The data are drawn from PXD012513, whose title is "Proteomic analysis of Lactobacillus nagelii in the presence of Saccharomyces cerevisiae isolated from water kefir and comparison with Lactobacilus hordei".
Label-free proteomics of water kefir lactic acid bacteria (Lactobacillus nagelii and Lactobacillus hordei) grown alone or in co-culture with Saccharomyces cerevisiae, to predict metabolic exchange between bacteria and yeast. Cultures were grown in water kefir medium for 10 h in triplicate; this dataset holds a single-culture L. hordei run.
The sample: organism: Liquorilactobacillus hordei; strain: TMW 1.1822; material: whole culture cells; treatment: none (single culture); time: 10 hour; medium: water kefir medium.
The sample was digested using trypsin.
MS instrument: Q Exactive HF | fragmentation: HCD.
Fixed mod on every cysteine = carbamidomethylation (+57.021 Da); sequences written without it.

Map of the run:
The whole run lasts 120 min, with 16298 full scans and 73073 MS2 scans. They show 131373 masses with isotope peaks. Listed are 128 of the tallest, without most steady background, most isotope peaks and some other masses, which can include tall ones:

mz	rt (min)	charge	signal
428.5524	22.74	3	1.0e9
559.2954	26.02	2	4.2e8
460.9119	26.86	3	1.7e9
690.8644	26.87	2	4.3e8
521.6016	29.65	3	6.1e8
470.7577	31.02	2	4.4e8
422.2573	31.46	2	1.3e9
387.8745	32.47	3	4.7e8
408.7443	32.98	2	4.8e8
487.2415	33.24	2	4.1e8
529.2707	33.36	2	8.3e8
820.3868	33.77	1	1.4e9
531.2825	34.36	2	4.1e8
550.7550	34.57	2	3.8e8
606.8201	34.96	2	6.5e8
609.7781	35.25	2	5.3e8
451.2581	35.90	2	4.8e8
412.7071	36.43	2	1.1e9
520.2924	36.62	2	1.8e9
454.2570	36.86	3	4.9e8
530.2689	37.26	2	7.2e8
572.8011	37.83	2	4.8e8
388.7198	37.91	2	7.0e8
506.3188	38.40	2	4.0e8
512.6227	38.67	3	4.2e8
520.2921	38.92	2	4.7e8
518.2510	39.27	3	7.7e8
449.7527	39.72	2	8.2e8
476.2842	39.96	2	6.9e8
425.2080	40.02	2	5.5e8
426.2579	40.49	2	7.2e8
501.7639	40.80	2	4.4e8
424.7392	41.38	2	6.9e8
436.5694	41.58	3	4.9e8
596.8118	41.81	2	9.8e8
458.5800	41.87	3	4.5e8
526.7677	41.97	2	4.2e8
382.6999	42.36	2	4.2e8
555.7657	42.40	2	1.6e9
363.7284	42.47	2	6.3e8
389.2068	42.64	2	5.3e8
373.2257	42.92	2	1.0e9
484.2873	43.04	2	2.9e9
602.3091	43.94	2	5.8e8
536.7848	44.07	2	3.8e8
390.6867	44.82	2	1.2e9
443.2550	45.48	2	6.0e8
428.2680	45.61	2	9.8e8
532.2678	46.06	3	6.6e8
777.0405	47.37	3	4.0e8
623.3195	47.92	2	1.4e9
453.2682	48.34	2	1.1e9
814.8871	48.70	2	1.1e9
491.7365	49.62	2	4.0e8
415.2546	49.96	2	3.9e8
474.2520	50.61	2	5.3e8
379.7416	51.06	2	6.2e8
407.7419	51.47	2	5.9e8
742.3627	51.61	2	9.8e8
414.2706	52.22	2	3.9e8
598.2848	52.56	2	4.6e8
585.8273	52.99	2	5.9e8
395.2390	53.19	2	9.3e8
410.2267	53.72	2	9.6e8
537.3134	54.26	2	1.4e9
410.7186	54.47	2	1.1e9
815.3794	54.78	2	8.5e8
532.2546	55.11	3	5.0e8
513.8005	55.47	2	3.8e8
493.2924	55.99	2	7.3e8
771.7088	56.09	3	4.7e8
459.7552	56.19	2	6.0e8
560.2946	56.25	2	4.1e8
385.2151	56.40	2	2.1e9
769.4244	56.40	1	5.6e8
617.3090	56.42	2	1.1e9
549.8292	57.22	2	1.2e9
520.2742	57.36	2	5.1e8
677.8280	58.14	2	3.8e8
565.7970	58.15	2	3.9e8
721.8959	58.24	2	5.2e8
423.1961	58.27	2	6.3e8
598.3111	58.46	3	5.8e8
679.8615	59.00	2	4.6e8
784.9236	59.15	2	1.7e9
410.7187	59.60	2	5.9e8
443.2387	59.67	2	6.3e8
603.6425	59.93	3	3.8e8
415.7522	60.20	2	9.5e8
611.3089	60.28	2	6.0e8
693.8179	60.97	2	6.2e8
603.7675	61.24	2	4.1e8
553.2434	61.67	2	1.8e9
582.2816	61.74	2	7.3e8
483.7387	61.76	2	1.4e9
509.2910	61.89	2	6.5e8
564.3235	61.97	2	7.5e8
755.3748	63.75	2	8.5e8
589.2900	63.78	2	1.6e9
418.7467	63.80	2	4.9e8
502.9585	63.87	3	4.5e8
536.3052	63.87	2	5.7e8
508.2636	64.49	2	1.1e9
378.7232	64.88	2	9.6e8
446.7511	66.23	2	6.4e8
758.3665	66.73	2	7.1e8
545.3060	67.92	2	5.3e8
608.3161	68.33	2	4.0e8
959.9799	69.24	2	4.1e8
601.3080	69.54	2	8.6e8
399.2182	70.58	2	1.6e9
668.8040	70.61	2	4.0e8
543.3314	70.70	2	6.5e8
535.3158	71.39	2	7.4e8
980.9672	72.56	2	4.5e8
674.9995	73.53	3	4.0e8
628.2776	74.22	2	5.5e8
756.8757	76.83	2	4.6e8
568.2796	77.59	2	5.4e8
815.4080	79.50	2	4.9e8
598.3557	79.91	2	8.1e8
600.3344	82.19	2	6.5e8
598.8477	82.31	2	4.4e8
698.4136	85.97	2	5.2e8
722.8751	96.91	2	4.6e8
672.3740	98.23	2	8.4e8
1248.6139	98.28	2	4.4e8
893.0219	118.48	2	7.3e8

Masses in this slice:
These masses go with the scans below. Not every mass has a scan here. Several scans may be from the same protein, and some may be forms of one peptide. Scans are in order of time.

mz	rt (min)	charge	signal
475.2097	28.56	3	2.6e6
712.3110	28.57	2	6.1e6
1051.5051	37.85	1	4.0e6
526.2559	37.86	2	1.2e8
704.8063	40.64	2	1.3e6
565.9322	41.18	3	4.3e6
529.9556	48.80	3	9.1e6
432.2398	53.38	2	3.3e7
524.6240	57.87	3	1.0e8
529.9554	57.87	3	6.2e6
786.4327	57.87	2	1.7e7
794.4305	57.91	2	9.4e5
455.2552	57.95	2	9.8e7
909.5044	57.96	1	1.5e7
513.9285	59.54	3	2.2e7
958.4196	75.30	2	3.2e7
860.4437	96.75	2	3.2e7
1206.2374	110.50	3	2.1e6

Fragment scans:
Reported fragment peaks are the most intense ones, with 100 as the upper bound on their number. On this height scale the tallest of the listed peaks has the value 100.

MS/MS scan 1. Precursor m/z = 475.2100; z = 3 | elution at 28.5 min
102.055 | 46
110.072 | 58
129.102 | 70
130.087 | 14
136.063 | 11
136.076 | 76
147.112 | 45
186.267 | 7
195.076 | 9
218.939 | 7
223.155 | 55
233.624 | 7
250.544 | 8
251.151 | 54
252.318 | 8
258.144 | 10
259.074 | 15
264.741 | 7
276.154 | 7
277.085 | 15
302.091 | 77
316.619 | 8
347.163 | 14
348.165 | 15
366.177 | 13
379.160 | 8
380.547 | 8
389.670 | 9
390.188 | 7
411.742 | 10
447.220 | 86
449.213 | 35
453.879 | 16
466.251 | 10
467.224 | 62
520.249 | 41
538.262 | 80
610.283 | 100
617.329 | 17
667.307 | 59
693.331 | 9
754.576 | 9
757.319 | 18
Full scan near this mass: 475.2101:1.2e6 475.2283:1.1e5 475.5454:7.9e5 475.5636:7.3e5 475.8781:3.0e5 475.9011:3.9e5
Identified fragments: y(1) +K at 147.11, y(2) +E at 276.15, y(4) +GN at 447.22, y(5) +Y at 610.28, y(6) +M(ox) at 757.32, y(6)++ at 379.16, b(2) +HI at 251.15, b(3) +D at 366.18, b(4) +T at 467.22, b(5) +A at 538.26, b(6) +E at 667.31, y(1)-H2O at 129.10, y(1)-NH3 at 130.09, y(2)-H2O at 258.14, y(6)-CH4SO++ at 347.16, b(3)-H2O at 348.17, b(4)-H2O at 449.21, b(5)-H2O at 520.25, a(2) at 223.16, precursor-CH4SO+++ at 453.88, EM(ox)-H2O internal at 259.07, EM(ox) internal at 277.09, imm E at 102.06, imm H at 110.07, imm Y at 136.08
Rank 1: HIDTAEM(ox)YGNEK
Probability correct: 0.99

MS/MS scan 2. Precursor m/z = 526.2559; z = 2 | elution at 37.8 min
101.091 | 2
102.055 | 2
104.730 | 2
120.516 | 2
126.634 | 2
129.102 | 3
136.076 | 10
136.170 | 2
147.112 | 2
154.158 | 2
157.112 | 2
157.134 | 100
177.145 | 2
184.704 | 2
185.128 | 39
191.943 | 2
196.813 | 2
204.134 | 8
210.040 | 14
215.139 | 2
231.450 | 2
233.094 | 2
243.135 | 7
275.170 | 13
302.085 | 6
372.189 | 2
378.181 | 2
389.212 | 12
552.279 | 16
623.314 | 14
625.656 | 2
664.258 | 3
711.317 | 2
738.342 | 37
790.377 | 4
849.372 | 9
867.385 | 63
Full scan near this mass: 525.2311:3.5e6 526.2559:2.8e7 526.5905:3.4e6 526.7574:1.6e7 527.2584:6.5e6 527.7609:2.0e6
Identified fragments: y(1) +K at 147.11, y(2) +G at 204.13, y(3) +A at 275.17, y(4) +N at 389.21, y(5) +Y at 552.28, y(6) +A at 623.31, y(7) +D at 738.34, y(8) +E at 867.39, b(2) +AL at 185.13, y(1)-H2O at 129.10, y(4)-NH3 at 372.19, y(8)-H2O at 849.37, a(2) at 157.13, LE-CO internal at 215.14, LE internal at 243.14, imm E at 102.06, imm Y at 136.08
Rank 1: ALEDAYNAGK
Probability correct: 0.99

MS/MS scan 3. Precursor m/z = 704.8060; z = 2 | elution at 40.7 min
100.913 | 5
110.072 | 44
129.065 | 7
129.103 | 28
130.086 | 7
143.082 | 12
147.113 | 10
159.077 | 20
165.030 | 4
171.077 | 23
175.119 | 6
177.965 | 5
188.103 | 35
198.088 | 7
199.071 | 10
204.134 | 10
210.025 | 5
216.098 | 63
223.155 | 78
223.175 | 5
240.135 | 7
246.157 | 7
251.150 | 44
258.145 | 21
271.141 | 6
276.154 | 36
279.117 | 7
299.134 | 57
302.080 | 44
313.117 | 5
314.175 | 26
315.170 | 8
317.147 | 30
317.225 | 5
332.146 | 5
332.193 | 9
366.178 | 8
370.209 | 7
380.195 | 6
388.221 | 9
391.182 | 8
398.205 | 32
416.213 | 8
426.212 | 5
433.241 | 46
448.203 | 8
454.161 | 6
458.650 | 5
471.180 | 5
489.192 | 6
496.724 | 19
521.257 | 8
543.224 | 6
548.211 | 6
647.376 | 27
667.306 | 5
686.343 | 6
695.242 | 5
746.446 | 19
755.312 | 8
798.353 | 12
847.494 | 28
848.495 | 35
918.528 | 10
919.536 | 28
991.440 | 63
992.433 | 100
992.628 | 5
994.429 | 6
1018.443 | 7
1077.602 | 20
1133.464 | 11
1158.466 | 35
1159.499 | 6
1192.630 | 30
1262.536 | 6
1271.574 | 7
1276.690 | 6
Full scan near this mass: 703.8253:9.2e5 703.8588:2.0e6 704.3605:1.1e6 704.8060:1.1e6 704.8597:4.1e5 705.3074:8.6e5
Against scan 1, the neutral mass is about 15.01 Da lighter. The peaks in common include that scan's b(2), b(3), b(6), y(1) and y(2).
Identified fragments: y(1) +K at 147.11, y(2) +E at 276.15, y(3) +N(deam) at 391.18, y(4) +G at 448.20, y(10) at 1158.47, b(2) +HI at 251.15, b(3) +D at 366.18, b(6) +TAE at 667.31, b(7) +M at 798.35, b(9) +YG at 1018.44, b(10) +N(deam) at 1133.46, y(1)-H2O at 129.10, y(1)-NH3 at 130.09, y(2)-H2O at 258.15, a(2) at 223.16, imm H at 110.07
Rank 1: HIDTAEMYGN(deam)EK
Probability correct: 0.99

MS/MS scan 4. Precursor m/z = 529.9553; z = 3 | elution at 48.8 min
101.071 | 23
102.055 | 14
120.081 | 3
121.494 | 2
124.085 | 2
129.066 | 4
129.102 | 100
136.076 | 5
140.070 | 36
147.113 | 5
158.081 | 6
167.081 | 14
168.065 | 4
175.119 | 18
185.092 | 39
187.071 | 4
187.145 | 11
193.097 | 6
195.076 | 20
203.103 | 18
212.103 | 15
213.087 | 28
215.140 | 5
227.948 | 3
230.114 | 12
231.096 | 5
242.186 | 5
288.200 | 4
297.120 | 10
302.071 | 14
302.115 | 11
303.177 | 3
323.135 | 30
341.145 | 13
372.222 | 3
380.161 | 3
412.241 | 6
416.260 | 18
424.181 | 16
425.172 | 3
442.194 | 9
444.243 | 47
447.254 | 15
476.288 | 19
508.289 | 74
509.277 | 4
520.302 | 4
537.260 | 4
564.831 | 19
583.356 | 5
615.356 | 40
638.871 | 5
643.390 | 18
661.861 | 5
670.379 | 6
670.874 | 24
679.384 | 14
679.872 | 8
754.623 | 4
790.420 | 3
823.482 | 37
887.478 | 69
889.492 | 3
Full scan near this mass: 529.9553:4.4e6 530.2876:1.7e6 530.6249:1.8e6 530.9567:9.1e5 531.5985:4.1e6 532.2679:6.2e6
Identified fragments: y(1) +R at 175.12, y(2) +I at 288.20, y(3) +Q at 416.26, y(5) +IN at 643.39, y(6) +M(ox) at 790.42, y(7) +P at 887.48, y(7)++ at 444.24, y(8)++ +K at 508.29, y(9)++ +I at 564.83, y(10)++ +T at 615.36, y(11)++ +Q at 679.38, b(2) +ET at 231.10, y(7)-CH4SO at 823.48, y(7)-CH4SO++ at 412.24, y(8)-CH4SO++ at 476.29, y(10)-CH4SO++ at 583.36, y(11)-H2O++ at 670.38, y(11)-NH3++ at 670.87, b(2)-H2O at 213.09, b(3)-H2O at 341.15, b(4)-H2O at 442.19, a(1) at 102.06, a(2) at 203.10, TI-CO internal at 187.15, TQ-H2O internal at 212.10, TI internal at 215.14, TQ internal at 230.11, IK internal at 242.19, imm Q at 101.07
Rank 1: ETQTIKPM(ox)INQIR
Probability correct: 0.99

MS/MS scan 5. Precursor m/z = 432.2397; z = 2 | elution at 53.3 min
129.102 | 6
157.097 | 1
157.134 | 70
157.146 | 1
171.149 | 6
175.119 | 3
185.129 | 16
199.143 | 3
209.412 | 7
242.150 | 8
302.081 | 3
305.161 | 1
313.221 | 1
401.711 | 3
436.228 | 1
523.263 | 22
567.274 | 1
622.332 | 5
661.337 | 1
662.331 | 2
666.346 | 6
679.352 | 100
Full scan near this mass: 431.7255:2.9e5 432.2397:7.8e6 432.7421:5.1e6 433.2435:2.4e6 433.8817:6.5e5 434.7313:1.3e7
Identified fragments: y(1) +R at 175.12, y(3) +NF at 436.23, y(4) +S at 523.26, y(5) +V at 622.33, y(6) +G at 679.35, b(2) +AI at 185.13, b(3) +G at 242.15, y(2)-NH3 at 305.16, y(6)-H2O at 661.34, y(6)-NH3 at 662.33, a(2) at 157.13, GV-CO internal at 129.10, GV internal at 157.10
Rank 1: AIGVSNFR
Probability correct: 0.99

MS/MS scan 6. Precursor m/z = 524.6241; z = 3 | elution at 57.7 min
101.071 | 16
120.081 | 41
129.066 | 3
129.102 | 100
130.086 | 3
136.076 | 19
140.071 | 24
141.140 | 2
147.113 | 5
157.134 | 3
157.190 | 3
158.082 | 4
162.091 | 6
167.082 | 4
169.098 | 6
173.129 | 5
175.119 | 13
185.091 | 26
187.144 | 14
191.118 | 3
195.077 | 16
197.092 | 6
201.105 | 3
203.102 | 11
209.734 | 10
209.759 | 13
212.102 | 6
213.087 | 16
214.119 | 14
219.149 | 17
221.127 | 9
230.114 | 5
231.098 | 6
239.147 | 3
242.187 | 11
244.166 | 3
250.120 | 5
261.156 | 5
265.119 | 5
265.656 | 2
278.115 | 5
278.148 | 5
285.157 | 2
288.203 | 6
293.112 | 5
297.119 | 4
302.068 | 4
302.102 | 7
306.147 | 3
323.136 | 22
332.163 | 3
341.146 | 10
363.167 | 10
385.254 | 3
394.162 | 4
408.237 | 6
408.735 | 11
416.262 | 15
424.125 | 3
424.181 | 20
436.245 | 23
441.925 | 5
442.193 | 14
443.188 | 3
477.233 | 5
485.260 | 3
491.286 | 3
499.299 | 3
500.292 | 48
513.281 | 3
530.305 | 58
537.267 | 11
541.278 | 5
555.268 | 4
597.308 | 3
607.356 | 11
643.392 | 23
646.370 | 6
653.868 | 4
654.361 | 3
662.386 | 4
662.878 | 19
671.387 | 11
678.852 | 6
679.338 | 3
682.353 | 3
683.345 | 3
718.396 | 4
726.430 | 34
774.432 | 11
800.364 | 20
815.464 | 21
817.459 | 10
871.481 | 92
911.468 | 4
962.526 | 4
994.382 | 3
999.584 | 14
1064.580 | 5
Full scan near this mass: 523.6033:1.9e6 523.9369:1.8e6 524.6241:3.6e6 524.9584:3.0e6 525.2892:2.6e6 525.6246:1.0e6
Compared with scan 4, this peptide measures about 15.99 Da lighter. Recurring here: scan 4's b(2), y(1), y(2), y(3) and y(5). Shifted by that mass, divided by the ion's charge: that scan's y(6) to 774.43, y(7) to 871.48, y(7)++ to 436.25, y(8)++ to 500.29, y(10)++ to 607.36.
Identified fragments: y(1) +R at 175.12, y(2) +I at 288.20, y(3) +Q at 416.26, y(4) +N at 530.31, y(4)++ at 265.66, y(5) +I at 643.39, y(6) +M at 774.43, y(7) +P at 871.48, y(7)++ at 436.25, y(8) +K at 999.58, y(8)++ at 500.29, y(10)++ +TI at 607.36, y(11)++ +Q at 671.39, b(2) +ET at 231.10, y(4)-NH3 at 513.28, y(11)-H2O++ at 662.39, y(11)-NH3++ at 662.88, b(2)-H2O at 213.09, b(3)-H2O at 341.15, b(4)-H2O at 442.19, b(8)-H2O at 911.47, a(2) at 203.10, imm Q at 101.07
Rank 1: ETQTIKPMINQIR
Probability correct: 0.99

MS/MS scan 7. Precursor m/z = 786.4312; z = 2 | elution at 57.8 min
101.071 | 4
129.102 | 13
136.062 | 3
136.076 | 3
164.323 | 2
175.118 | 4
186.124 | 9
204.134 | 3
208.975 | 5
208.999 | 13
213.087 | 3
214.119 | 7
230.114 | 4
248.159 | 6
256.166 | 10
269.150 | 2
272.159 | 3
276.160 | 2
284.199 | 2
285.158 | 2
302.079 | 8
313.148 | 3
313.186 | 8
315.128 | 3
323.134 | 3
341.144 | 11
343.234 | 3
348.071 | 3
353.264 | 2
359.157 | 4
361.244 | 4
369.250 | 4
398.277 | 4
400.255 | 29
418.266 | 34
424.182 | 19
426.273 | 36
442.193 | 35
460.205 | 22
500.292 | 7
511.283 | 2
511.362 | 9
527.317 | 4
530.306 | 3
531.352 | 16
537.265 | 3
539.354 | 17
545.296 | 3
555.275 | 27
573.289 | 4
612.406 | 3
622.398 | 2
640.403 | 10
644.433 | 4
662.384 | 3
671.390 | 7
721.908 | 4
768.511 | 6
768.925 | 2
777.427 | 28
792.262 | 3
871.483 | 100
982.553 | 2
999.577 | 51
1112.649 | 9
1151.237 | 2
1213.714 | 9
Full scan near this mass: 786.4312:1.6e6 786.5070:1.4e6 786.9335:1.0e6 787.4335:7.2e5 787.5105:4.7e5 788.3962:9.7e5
The same neutral mass as scan 6, in a different charge state and at about the same time. The peaks in common include scan 6's y(1), y(4), y(7), y(8), y(8)++ and y(11)++.
Identified fragments: y(1) +R at 175.12, y(4) +NQI at 530.31, y(7) +PMI at 871.48, y(8) +K at 999.58, y(8)++ at 500.29, y(9) +I at 1112.65, y(10) +T at 1213.71, y(11)++ +Q at 671.39, y(12)++ +T at 721.91, b(3) +ETQ at 359.16, b(4) +T at 460.21, b(5) +I at 573.29, y(8)-NH3 at 982.55, y(11)-H2O++ at 662.38, b(2)-H2O at 213.09, b(3)-H2O at 341.14, b(4)-H2O at 442.19, b(5)-H2O at 555.28, a(5) at 545.30, precursor-H2O++ at 777.43, TQ internal at 230.11, TIK internal at 343.23, imm Q at 101.07
Rank 1: ETQTIKPMINQIR
Probability correct: 0.99

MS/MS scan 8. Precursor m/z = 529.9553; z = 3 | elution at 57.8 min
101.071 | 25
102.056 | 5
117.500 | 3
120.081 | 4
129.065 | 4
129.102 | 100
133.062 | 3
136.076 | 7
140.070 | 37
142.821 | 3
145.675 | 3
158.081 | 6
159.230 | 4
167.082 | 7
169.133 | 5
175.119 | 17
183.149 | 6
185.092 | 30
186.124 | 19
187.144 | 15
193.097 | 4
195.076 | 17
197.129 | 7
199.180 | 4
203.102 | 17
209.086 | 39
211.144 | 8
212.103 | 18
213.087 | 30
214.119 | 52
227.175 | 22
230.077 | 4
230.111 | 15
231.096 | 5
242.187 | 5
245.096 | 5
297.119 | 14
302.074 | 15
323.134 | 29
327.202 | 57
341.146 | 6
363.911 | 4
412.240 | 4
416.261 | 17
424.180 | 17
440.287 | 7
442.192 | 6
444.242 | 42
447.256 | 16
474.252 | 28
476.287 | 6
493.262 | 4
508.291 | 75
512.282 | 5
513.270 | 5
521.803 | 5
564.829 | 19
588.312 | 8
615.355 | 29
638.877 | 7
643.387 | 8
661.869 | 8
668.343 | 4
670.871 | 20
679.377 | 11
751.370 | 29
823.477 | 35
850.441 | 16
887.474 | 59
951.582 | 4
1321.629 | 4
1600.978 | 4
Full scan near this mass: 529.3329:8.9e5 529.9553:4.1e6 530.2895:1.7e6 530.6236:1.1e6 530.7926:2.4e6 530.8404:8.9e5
Same precursor as scan 4, but 9 min later. Recurring here: that scan's y(3), y(5), y(7), y(7)++, y(8)++, y(9)++, y(10)++ and y(11)++.
Identified fragments: y(1) +R at 175.12, y(3) +QI at 416.26, y(5) +IN at 643.39, y(7) +PM(ox) at 887.47, y(7)++ at 444.24, y(8)++ +K at 508.29, y(9)++ +I at 564.83, y(10)++ +T at 615.36, y(11)++ +Q at 679.38, b(2) +ET at 231.10, y(7)-CH4SO at 823.48, y(7)-CH4SO++ at 412.24, y(8)-CH4SO++ at 476.29, y(11)-NH3++ at 670.87, b(2)-H2O at 213.09, b(3)-H2O at 341.15, b(4)-H2O at 442.19, a(1) at 102.06, a(2) at 203.10, TIKP internal at 440.29, imm Q at 101.07
Rank 1: ETQTIKPM(ox)INQIR
Probability correct: 0.99

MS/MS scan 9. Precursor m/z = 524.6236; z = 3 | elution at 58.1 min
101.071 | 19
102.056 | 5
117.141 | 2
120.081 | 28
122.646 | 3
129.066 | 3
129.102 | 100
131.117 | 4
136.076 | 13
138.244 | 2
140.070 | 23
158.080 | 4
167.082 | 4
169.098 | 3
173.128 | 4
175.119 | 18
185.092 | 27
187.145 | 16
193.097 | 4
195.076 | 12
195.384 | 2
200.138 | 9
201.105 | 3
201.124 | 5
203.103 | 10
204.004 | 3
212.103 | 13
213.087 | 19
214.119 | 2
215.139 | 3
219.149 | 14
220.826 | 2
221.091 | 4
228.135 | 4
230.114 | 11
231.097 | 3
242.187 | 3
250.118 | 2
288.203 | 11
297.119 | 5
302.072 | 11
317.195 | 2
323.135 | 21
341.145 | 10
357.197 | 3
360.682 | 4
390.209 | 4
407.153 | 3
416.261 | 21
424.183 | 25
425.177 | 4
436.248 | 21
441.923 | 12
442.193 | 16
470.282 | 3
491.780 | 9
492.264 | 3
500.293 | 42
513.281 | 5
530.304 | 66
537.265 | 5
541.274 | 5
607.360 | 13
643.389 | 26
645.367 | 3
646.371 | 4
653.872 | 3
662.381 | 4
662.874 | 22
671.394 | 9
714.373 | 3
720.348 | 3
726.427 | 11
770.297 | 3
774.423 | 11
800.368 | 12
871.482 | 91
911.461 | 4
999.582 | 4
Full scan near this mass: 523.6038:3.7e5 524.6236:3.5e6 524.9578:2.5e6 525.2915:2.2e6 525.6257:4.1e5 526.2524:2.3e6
The same neutral mass as scan 7, at another charge and at about the same time. Shared peaks include scan 7's y(1), y(4), y(7), y(8), y(8)++ and y(11)++.
Identified fragments: y(1) +R at 175.12, y(2) +I at 288.20, y(3) +Q at 416.26, y(4) +N at 530.30, y(5) +I at 643.39, y(6) +M at 774.42, y(7) +P at 871.48, y(7)++ at 436.25, y(8) +K at 999.58, y(8)++ at 500.29, y(10)++ +TI at 607.36, y(11)++ +Q at 671.39, b(2) +ET at 231.10, y(4)-NH3 at 513.28, y(8)-NH3++ at 491.78, y(11)-H2O++ at 662.38, y(11)-NH3++ at 662.87, b(2)-H2O at 213.09, b(3)-H2O at 341.15, b(4)-H2O at 442.19, b(8)-H2O at 911.46, a(1) at 102.06, a(2) at 203.10, TI-CO internal at 187.15, IN-CO internal at 200.14, TQ-H2O internal at 212.10, TI internal at 215.14, IN internal at 228.14, TQ internal at 230.11, IK internal at 242.19, KPM internal at 357.20, IKPM internal at 470.28, imm Q at 101.07
Rank 1: ETQTIKPMINQIR
Probability correct: 0.99

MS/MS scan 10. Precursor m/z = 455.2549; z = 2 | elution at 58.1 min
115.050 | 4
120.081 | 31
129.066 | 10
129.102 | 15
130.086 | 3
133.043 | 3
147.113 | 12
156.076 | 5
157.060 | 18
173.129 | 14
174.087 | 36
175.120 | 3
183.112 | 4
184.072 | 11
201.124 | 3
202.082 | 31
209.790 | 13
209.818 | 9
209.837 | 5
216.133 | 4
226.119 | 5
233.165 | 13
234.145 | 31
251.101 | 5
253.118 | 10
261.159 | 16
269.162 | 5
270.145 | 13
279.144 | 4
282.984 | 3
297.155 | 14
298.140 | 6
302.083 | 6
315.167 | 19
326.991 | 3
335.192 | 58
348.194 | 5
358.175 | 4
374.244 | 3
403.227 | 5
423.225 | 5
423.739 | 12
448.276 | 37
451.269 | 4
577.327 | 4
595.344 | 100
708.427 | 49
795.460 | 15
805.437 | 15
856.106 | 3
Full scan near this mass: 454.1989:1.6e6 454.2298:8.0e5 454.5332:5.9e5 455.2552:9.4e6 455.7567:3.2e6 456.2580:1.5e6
Identified fragments: y(1) +K at 147.11, y(2) +S at 234.15, y(3) +T at 335.19, y(4) +I at 448.28, y(5) +F at 595.34, y(6) +L at 708.43, y(7) +S at 795.46, b(2) +NS at 202.08, b(3) +L at 315.17, y(1)-H2O at 129.10, y(1)-NH3 at 130.09, y(2)-H2O at 216.13, b(2)-H2O at 184.07, b(3)-H2O at 297.16, b(3)-NH3 at 298.14, a(2) at 174.09, SL-CO internal at 173.13, SL-H2O internal at 183.11, SL internal at 201.12, LF-CO internal at 233.17, LF internal at 261.16, SLF internal at 348.19, LFI internal at 374.24, imm F at 120.08
Rank 1: NSLFITSK
Probability correct: 0.99

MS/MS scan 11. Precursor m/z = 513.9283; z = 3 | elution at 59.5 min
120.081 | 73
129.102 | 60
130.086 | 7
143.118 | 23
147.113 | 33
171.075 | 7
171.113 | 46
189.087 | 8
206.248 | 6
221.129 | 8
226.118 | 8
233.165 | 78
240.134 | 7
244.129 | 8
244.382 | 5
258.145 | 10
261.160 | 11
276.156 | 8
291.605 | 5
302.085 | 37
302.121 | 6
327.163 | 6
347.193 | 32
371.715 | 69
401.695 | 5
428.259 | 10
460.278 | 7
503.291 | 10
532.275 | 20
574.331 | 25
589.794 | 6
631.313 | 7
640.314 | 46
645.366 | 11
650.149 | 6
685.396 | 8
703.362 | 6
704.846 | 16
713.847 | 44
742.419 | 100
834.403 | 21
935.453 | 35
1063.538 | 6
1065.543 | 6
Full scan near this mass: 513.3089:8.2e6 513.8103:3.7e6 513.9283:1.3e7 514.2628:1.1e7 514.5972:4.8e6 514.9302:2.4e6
Identified fragments: y(1) +K at 147.11, y(2) +E at 276.16, y(3) +A at 347.19, y(4) +I at 460.28, y(6) +NE at 703.36, y(7) +M at 834.40, y(8) +T at 935.45, y(9) +K at 1063.54, y(9)++ at 532.28, y(10)++ +D at 589.79, y(11)++ +T at 640.31, y(12)++ +F at 713.85, b(2) +IF at 261.16, y(1)-H2O at 129.10, y(1)-NH3 at 130.09, y(2)-H2O at 258.15, y(11)-H2O++ at 631.31, y(12)-H2O++ at 704.85, a(2) at 233.17, DK internal at 244.13, imm F at 120.08
Rank 1: IFTDKTMNEIAEK
Probability correct: 0.99
Probable second peptide in the scan: AVIPAAGLGTR, 2+, precursor 513.31. Ions: b(2) at 171.11, y(5) at 503.29, y(6) at 574.33, y(7) at 645.37, y(8) at 742.42

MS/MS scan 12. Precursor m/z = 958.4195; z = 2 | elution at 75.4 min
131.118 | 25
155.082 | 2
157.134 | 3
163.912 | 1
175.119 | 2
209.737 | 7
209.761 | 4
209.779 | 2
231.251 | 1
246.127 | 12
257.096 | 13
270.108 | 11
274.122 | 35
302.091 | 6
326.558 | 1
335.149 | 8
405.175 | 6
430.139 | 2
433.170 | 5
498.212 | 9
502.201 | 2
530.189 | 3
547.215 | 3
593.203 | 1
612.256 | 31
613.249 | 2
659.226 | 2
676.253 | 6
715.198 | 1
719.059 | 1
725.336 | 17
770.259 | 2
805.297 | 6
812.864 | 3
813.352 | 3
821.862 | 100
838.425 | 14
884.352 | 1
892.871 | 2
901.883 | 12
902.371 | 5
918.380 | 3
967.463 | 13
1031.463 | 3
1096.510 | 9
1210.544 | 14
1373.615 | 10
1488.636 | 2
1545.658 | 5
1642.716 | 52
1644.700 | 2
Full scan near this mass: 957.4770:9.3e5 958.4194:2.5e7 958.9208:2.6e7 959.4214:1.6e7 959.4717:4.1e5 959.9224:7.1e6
Identified fragments: y(1) +R at 175.12, y(2) +C at 335.15, y(3) +Y at 498.21, y(4) +N at 612.26, y(5) +I at 725.34, y(6) +L at 838.43, y(7) +E at 967.46, y(8) +E at 1096.51, y(9) +N at 1210.54, y(10) +Y at 1373.62, y(11) +D at 1488.64, y(12) +G at 1545.66, y(13) +P at 1642.72, y(13)++ at 821.86, y(14)++ +C at 901.88, b(2) +IC at 274.12, y(13)-H2O++ at 812.86, y(13)-NH3++ at 813.35, y(14)-H2O++ at 892.87, a(2) at 246.13, PG internal at 155.08, PGD internal at 270.11, CPGD internal at 430.14, PGDY internal at 433.17, PGDYN internal at 547.22, PGDYNE internal at 676.25
Rank 1: ICPGDYNEELINYCR
Probability correct: 0.99

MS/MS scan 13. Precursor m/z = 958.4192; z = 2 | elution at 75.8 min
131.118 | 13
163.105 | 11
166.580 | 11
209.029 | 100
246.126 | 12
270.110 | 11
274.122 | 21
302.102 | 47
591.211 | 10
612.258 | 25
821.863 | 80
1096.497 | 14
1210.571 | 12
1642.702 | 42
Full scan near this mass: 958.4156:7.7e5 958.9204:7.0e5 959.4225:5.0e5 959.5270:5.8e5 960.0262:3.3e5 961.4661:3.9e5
Same precursor as scan 12 and at about the same time. Shared peaks include that scan's b(2), y(4), y(8), y(9), y(13) and y(13)++.
Identified fragments: y(4) at 612.26, y(8) at 1096.50, y(9) +N at 1210.57, y(13) at 1642.70, y(13)++ at 821.86, b(2) +IC at 274.12, a(2) at 246.13, PGD internal at 270.11
Rank 1: ICPGDYNEELINYCR
Probability correct: 0.90

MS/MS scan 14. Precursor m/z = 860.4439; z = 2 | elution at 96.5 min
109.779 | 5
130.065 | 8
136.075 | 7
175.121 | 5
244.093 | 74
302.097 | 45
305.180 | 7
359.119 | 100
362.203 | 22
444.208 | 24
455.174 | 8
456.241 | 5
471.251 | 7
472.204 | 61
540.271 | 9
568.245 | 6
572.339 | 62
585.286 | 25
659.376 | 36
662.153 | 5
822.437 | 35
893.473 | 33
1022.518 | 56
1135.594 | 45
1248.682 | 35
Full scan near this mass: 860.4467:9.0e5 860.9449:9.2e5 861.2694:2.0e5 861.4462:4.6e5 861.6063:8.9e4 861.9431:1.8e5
Identified fragments: y(3) +TGK at 305.18, y(4) +G at 362.20, y(6) +PL at 572.34, y(7) +S at 659.38, y(8) +Y at 822.44, y(9) +A at 893.47, y(10) +E at 1022.52, y(11) +L at 1135.59, y(12) +L at 1248.68, b(2) +NE at 244.09, b(3) +D at 359.12, b(4) +I at 472.20, b(5) +L at 585.29, b(4)-NH3 at 455.17, a(4) at 444.21, imm Y at 136.08
Rank 1: NEDILLEAYSPLGTGK
Probability correct: 0.99

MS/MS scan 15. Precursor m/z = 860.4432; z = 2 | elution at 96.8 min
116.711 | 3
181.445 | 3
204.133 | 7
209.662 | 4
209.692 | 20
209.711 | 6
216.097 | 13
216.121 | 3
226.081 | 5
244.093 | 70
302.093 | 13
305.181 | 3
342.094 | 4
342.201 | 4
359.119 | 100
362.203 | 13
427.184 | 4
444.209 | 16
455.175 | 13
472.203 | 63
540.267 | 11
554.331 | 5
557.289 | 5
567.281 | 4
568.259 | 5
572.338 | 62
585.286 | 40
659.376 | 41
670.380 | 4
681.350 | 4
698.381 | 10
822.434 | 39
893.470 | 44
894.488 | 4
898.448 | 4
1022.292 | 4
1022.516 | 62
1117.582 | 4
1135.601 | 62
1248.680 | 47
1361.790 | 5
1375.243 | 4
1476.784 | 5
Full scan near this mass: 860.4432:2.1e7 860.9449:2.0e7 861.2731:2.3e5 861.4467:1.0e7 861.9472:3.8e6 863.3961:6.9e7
The same precursor as scan 14 and at about the same time. The peaks in common include scan 14's y(4), y(6), y(7), y(8), y(9), y(10), y(11) and y(12).
Identified fragments: y(2) +GK at 204.13, y(3) +T at 305.18, y(4) +G at 362.20, y(6) +PL at 572.34, y(7) +S at 659.38, y(8) +Y at 822.43, y(9) +A at 893.47, y(10) +E at 1022.52, y(11) +L at 1135.60, y(12) +L at 1248.68, y(14) +DI at 1476.78, b(2) +NE at 244.09, b(3) +D at 359.12, b(4) +I at 472.20, b(5) +L at 585.29, b(6) +L at 698.38, b(8) +EA at 898.45, y(6)-H2O at 554.33, y(11)-H2O at 1117.58, b(2)-H2O at 226.08, b(3)-NH3 at 342.09, b(4)-NH3 at 455.18, b(5)-H2O at 567.28, b(5)-NH3 at 568.26, b(6)-NH3 at 681.35, a(2) at 216.10, a(4) at 444.21, a(5) at 557.29, a(6) at 670.38, DIL internal at 342.20
Rank 1: NEDILLEAYSPLGTGK
Probability correct: 0.99

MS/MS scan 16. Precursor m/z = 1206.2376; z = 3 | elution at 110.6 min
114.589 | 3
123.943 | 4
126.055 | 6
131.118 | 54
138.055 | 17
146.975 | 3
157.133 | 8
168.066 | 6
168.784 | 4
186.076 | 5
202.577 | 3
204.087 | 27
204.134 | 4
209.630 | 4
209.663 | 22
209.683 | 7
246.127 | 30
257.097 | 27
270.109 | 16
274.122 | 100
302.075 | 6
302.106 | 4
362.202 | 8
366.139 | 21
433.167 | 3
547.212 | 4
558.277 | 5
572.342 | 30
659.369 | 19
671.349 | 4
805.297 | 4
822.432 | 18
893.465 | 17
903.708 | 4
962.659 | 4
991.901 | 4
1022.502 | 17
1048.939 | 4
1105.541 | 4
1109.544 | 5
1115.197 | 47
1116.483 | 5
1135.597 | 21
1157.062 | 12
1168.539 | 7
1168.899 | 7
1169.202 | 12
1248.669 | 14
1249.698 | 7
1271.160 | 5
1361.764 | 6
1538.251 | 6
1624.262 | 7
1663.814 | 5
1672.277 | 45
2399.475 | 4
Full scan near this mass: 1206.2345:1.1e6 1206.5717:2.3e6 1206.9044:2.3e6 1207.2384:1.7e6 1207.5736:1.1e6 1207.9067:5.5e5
Against scan 14, this peptide measures about 1896.82 Da heavier. The peaks in common include that scan's y(4), y(6), y(7), y(8), y(9), y(10), y(11) and y(12).
Identified fragments: y(2) +GK at 204.13, y(4) +GT at 362.20, y(6) +PL at 572.34, y(7) +S at 659.37, y(8) +Y at 822.43, y(9) +A at 893.47, y(10) +E at 1022.50, y(11) +L at 1135.60, y(12) +L at 1248.67, y(13) +I at 1361.76, y(20)++ at 1157.06, y(29)++ at 1672.28, y(29)+++ at 1115.20, y(30)+++ +C at 1168.54, b(2) +IC at 274.12, a(2) at 246.13, PGD internal at 270.11, PGDY internal at 433.17, PGDYN internal at 547.21
Rank 1: ICPGDYNEELINYCRNEDILLEAYSPLGTGK
Probability correct: 0.90

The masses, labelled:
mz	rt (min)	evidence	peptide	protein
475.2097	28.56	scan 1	HIDTAEM(ox)YGNEK	2,5-diketo-D-gluconic acid reductase (A0A3S6QRQ7)
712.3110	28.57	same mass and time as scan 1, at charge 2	HIDTAEM(ox)YGNEK	2,5-diketo-D-gluconic acid reductase (A0A3S6QRQ7)
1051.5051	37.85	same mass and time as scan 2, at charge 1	ALEDAYNAGK	2,5-diketo-D-gluconic acid reductase (A0A3S6QRQ7)
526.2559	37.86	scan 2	ALEDAYNAGK	2,5-diketo-D-gluconic acid reductase (A0A3S6QRQ7)
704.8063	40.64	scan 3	HIDTAEMYGN(deam)EK	2,5-diketo-D-gluconic acid reductase (A0A3S6QRQ7)
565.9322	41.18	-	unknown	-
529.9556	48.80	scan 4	ETQTIKPM(ox)INQIR	2,5-diketo-D-gluconic acid reductase (A0A3S6QRQ7)
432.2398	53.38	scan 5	AIGVSNFR	2,5-diketo-D-gluconic acid reductase (A0A3S6QRQ7)
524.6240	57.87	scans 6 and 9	ETQTIKPMINQIR	2,5-diketo-D-gluconic acid reductase (A0A3S6QRQ7)
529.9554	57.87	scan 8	ETQTIKPM(ox)INQIR	2,5-diketo-D-gluconic acid reductase (A0A3S6QRQ7)
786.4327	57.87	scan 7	ETQTIKPMINQIR	2,5-diketo-D-gluconic acid reductase (A0A3S6QRQ7)
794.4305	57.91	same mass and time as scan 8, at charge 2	ETQTIKPM(ox)INQIR	2,5-diketo-D-gluconic acid reductase (A0A3S6QRQ7)
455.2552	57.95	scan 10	NSLFITSK	2,5-diketo-D-gluconic acid reductase (A0A3S6QRQ7)
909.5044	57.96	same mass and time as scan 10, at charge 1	NSLFITSK	2,5-diketo-D-gluconic acid reductase (A0A3S6QRQ7)
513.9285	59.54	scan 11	IFTDKTMNEIAEK	2,5-diketo-D-gluconic acid reductase (A0A3S6QRQ7)
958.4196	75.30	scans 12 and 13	ICPGDYNEELINYCR	2,5-diketo-D-gluconic acid reductase (A0A3S6QRQ7)
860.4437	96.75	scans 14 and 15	NEDILLEAYSPLGTGK	2,5-diketo-D-gluconic acid reductase (A0A3S6QRQ7)
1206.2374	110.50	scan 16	ICPGDYNEELINYCRNEDILLEAYSPLGTGK	2,5-diketo-D-gluconic acid reductase (A0A3S6QRQ7)

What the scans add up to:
- Scans 1, 2, 3, 4, 5, 6, 7, 8, 9, 10, 11, 12, 13, 14, 15 and 16: 9 peptides of 2,5-diketo-D-gluconic acid reductase (BSQ49_11720, A0A3S6QRQ7, Liquorilactobacillus hordei). These scans cover residues 46-57, 71-78, 133-142, 145-152 and 161-217 of its 284 residues.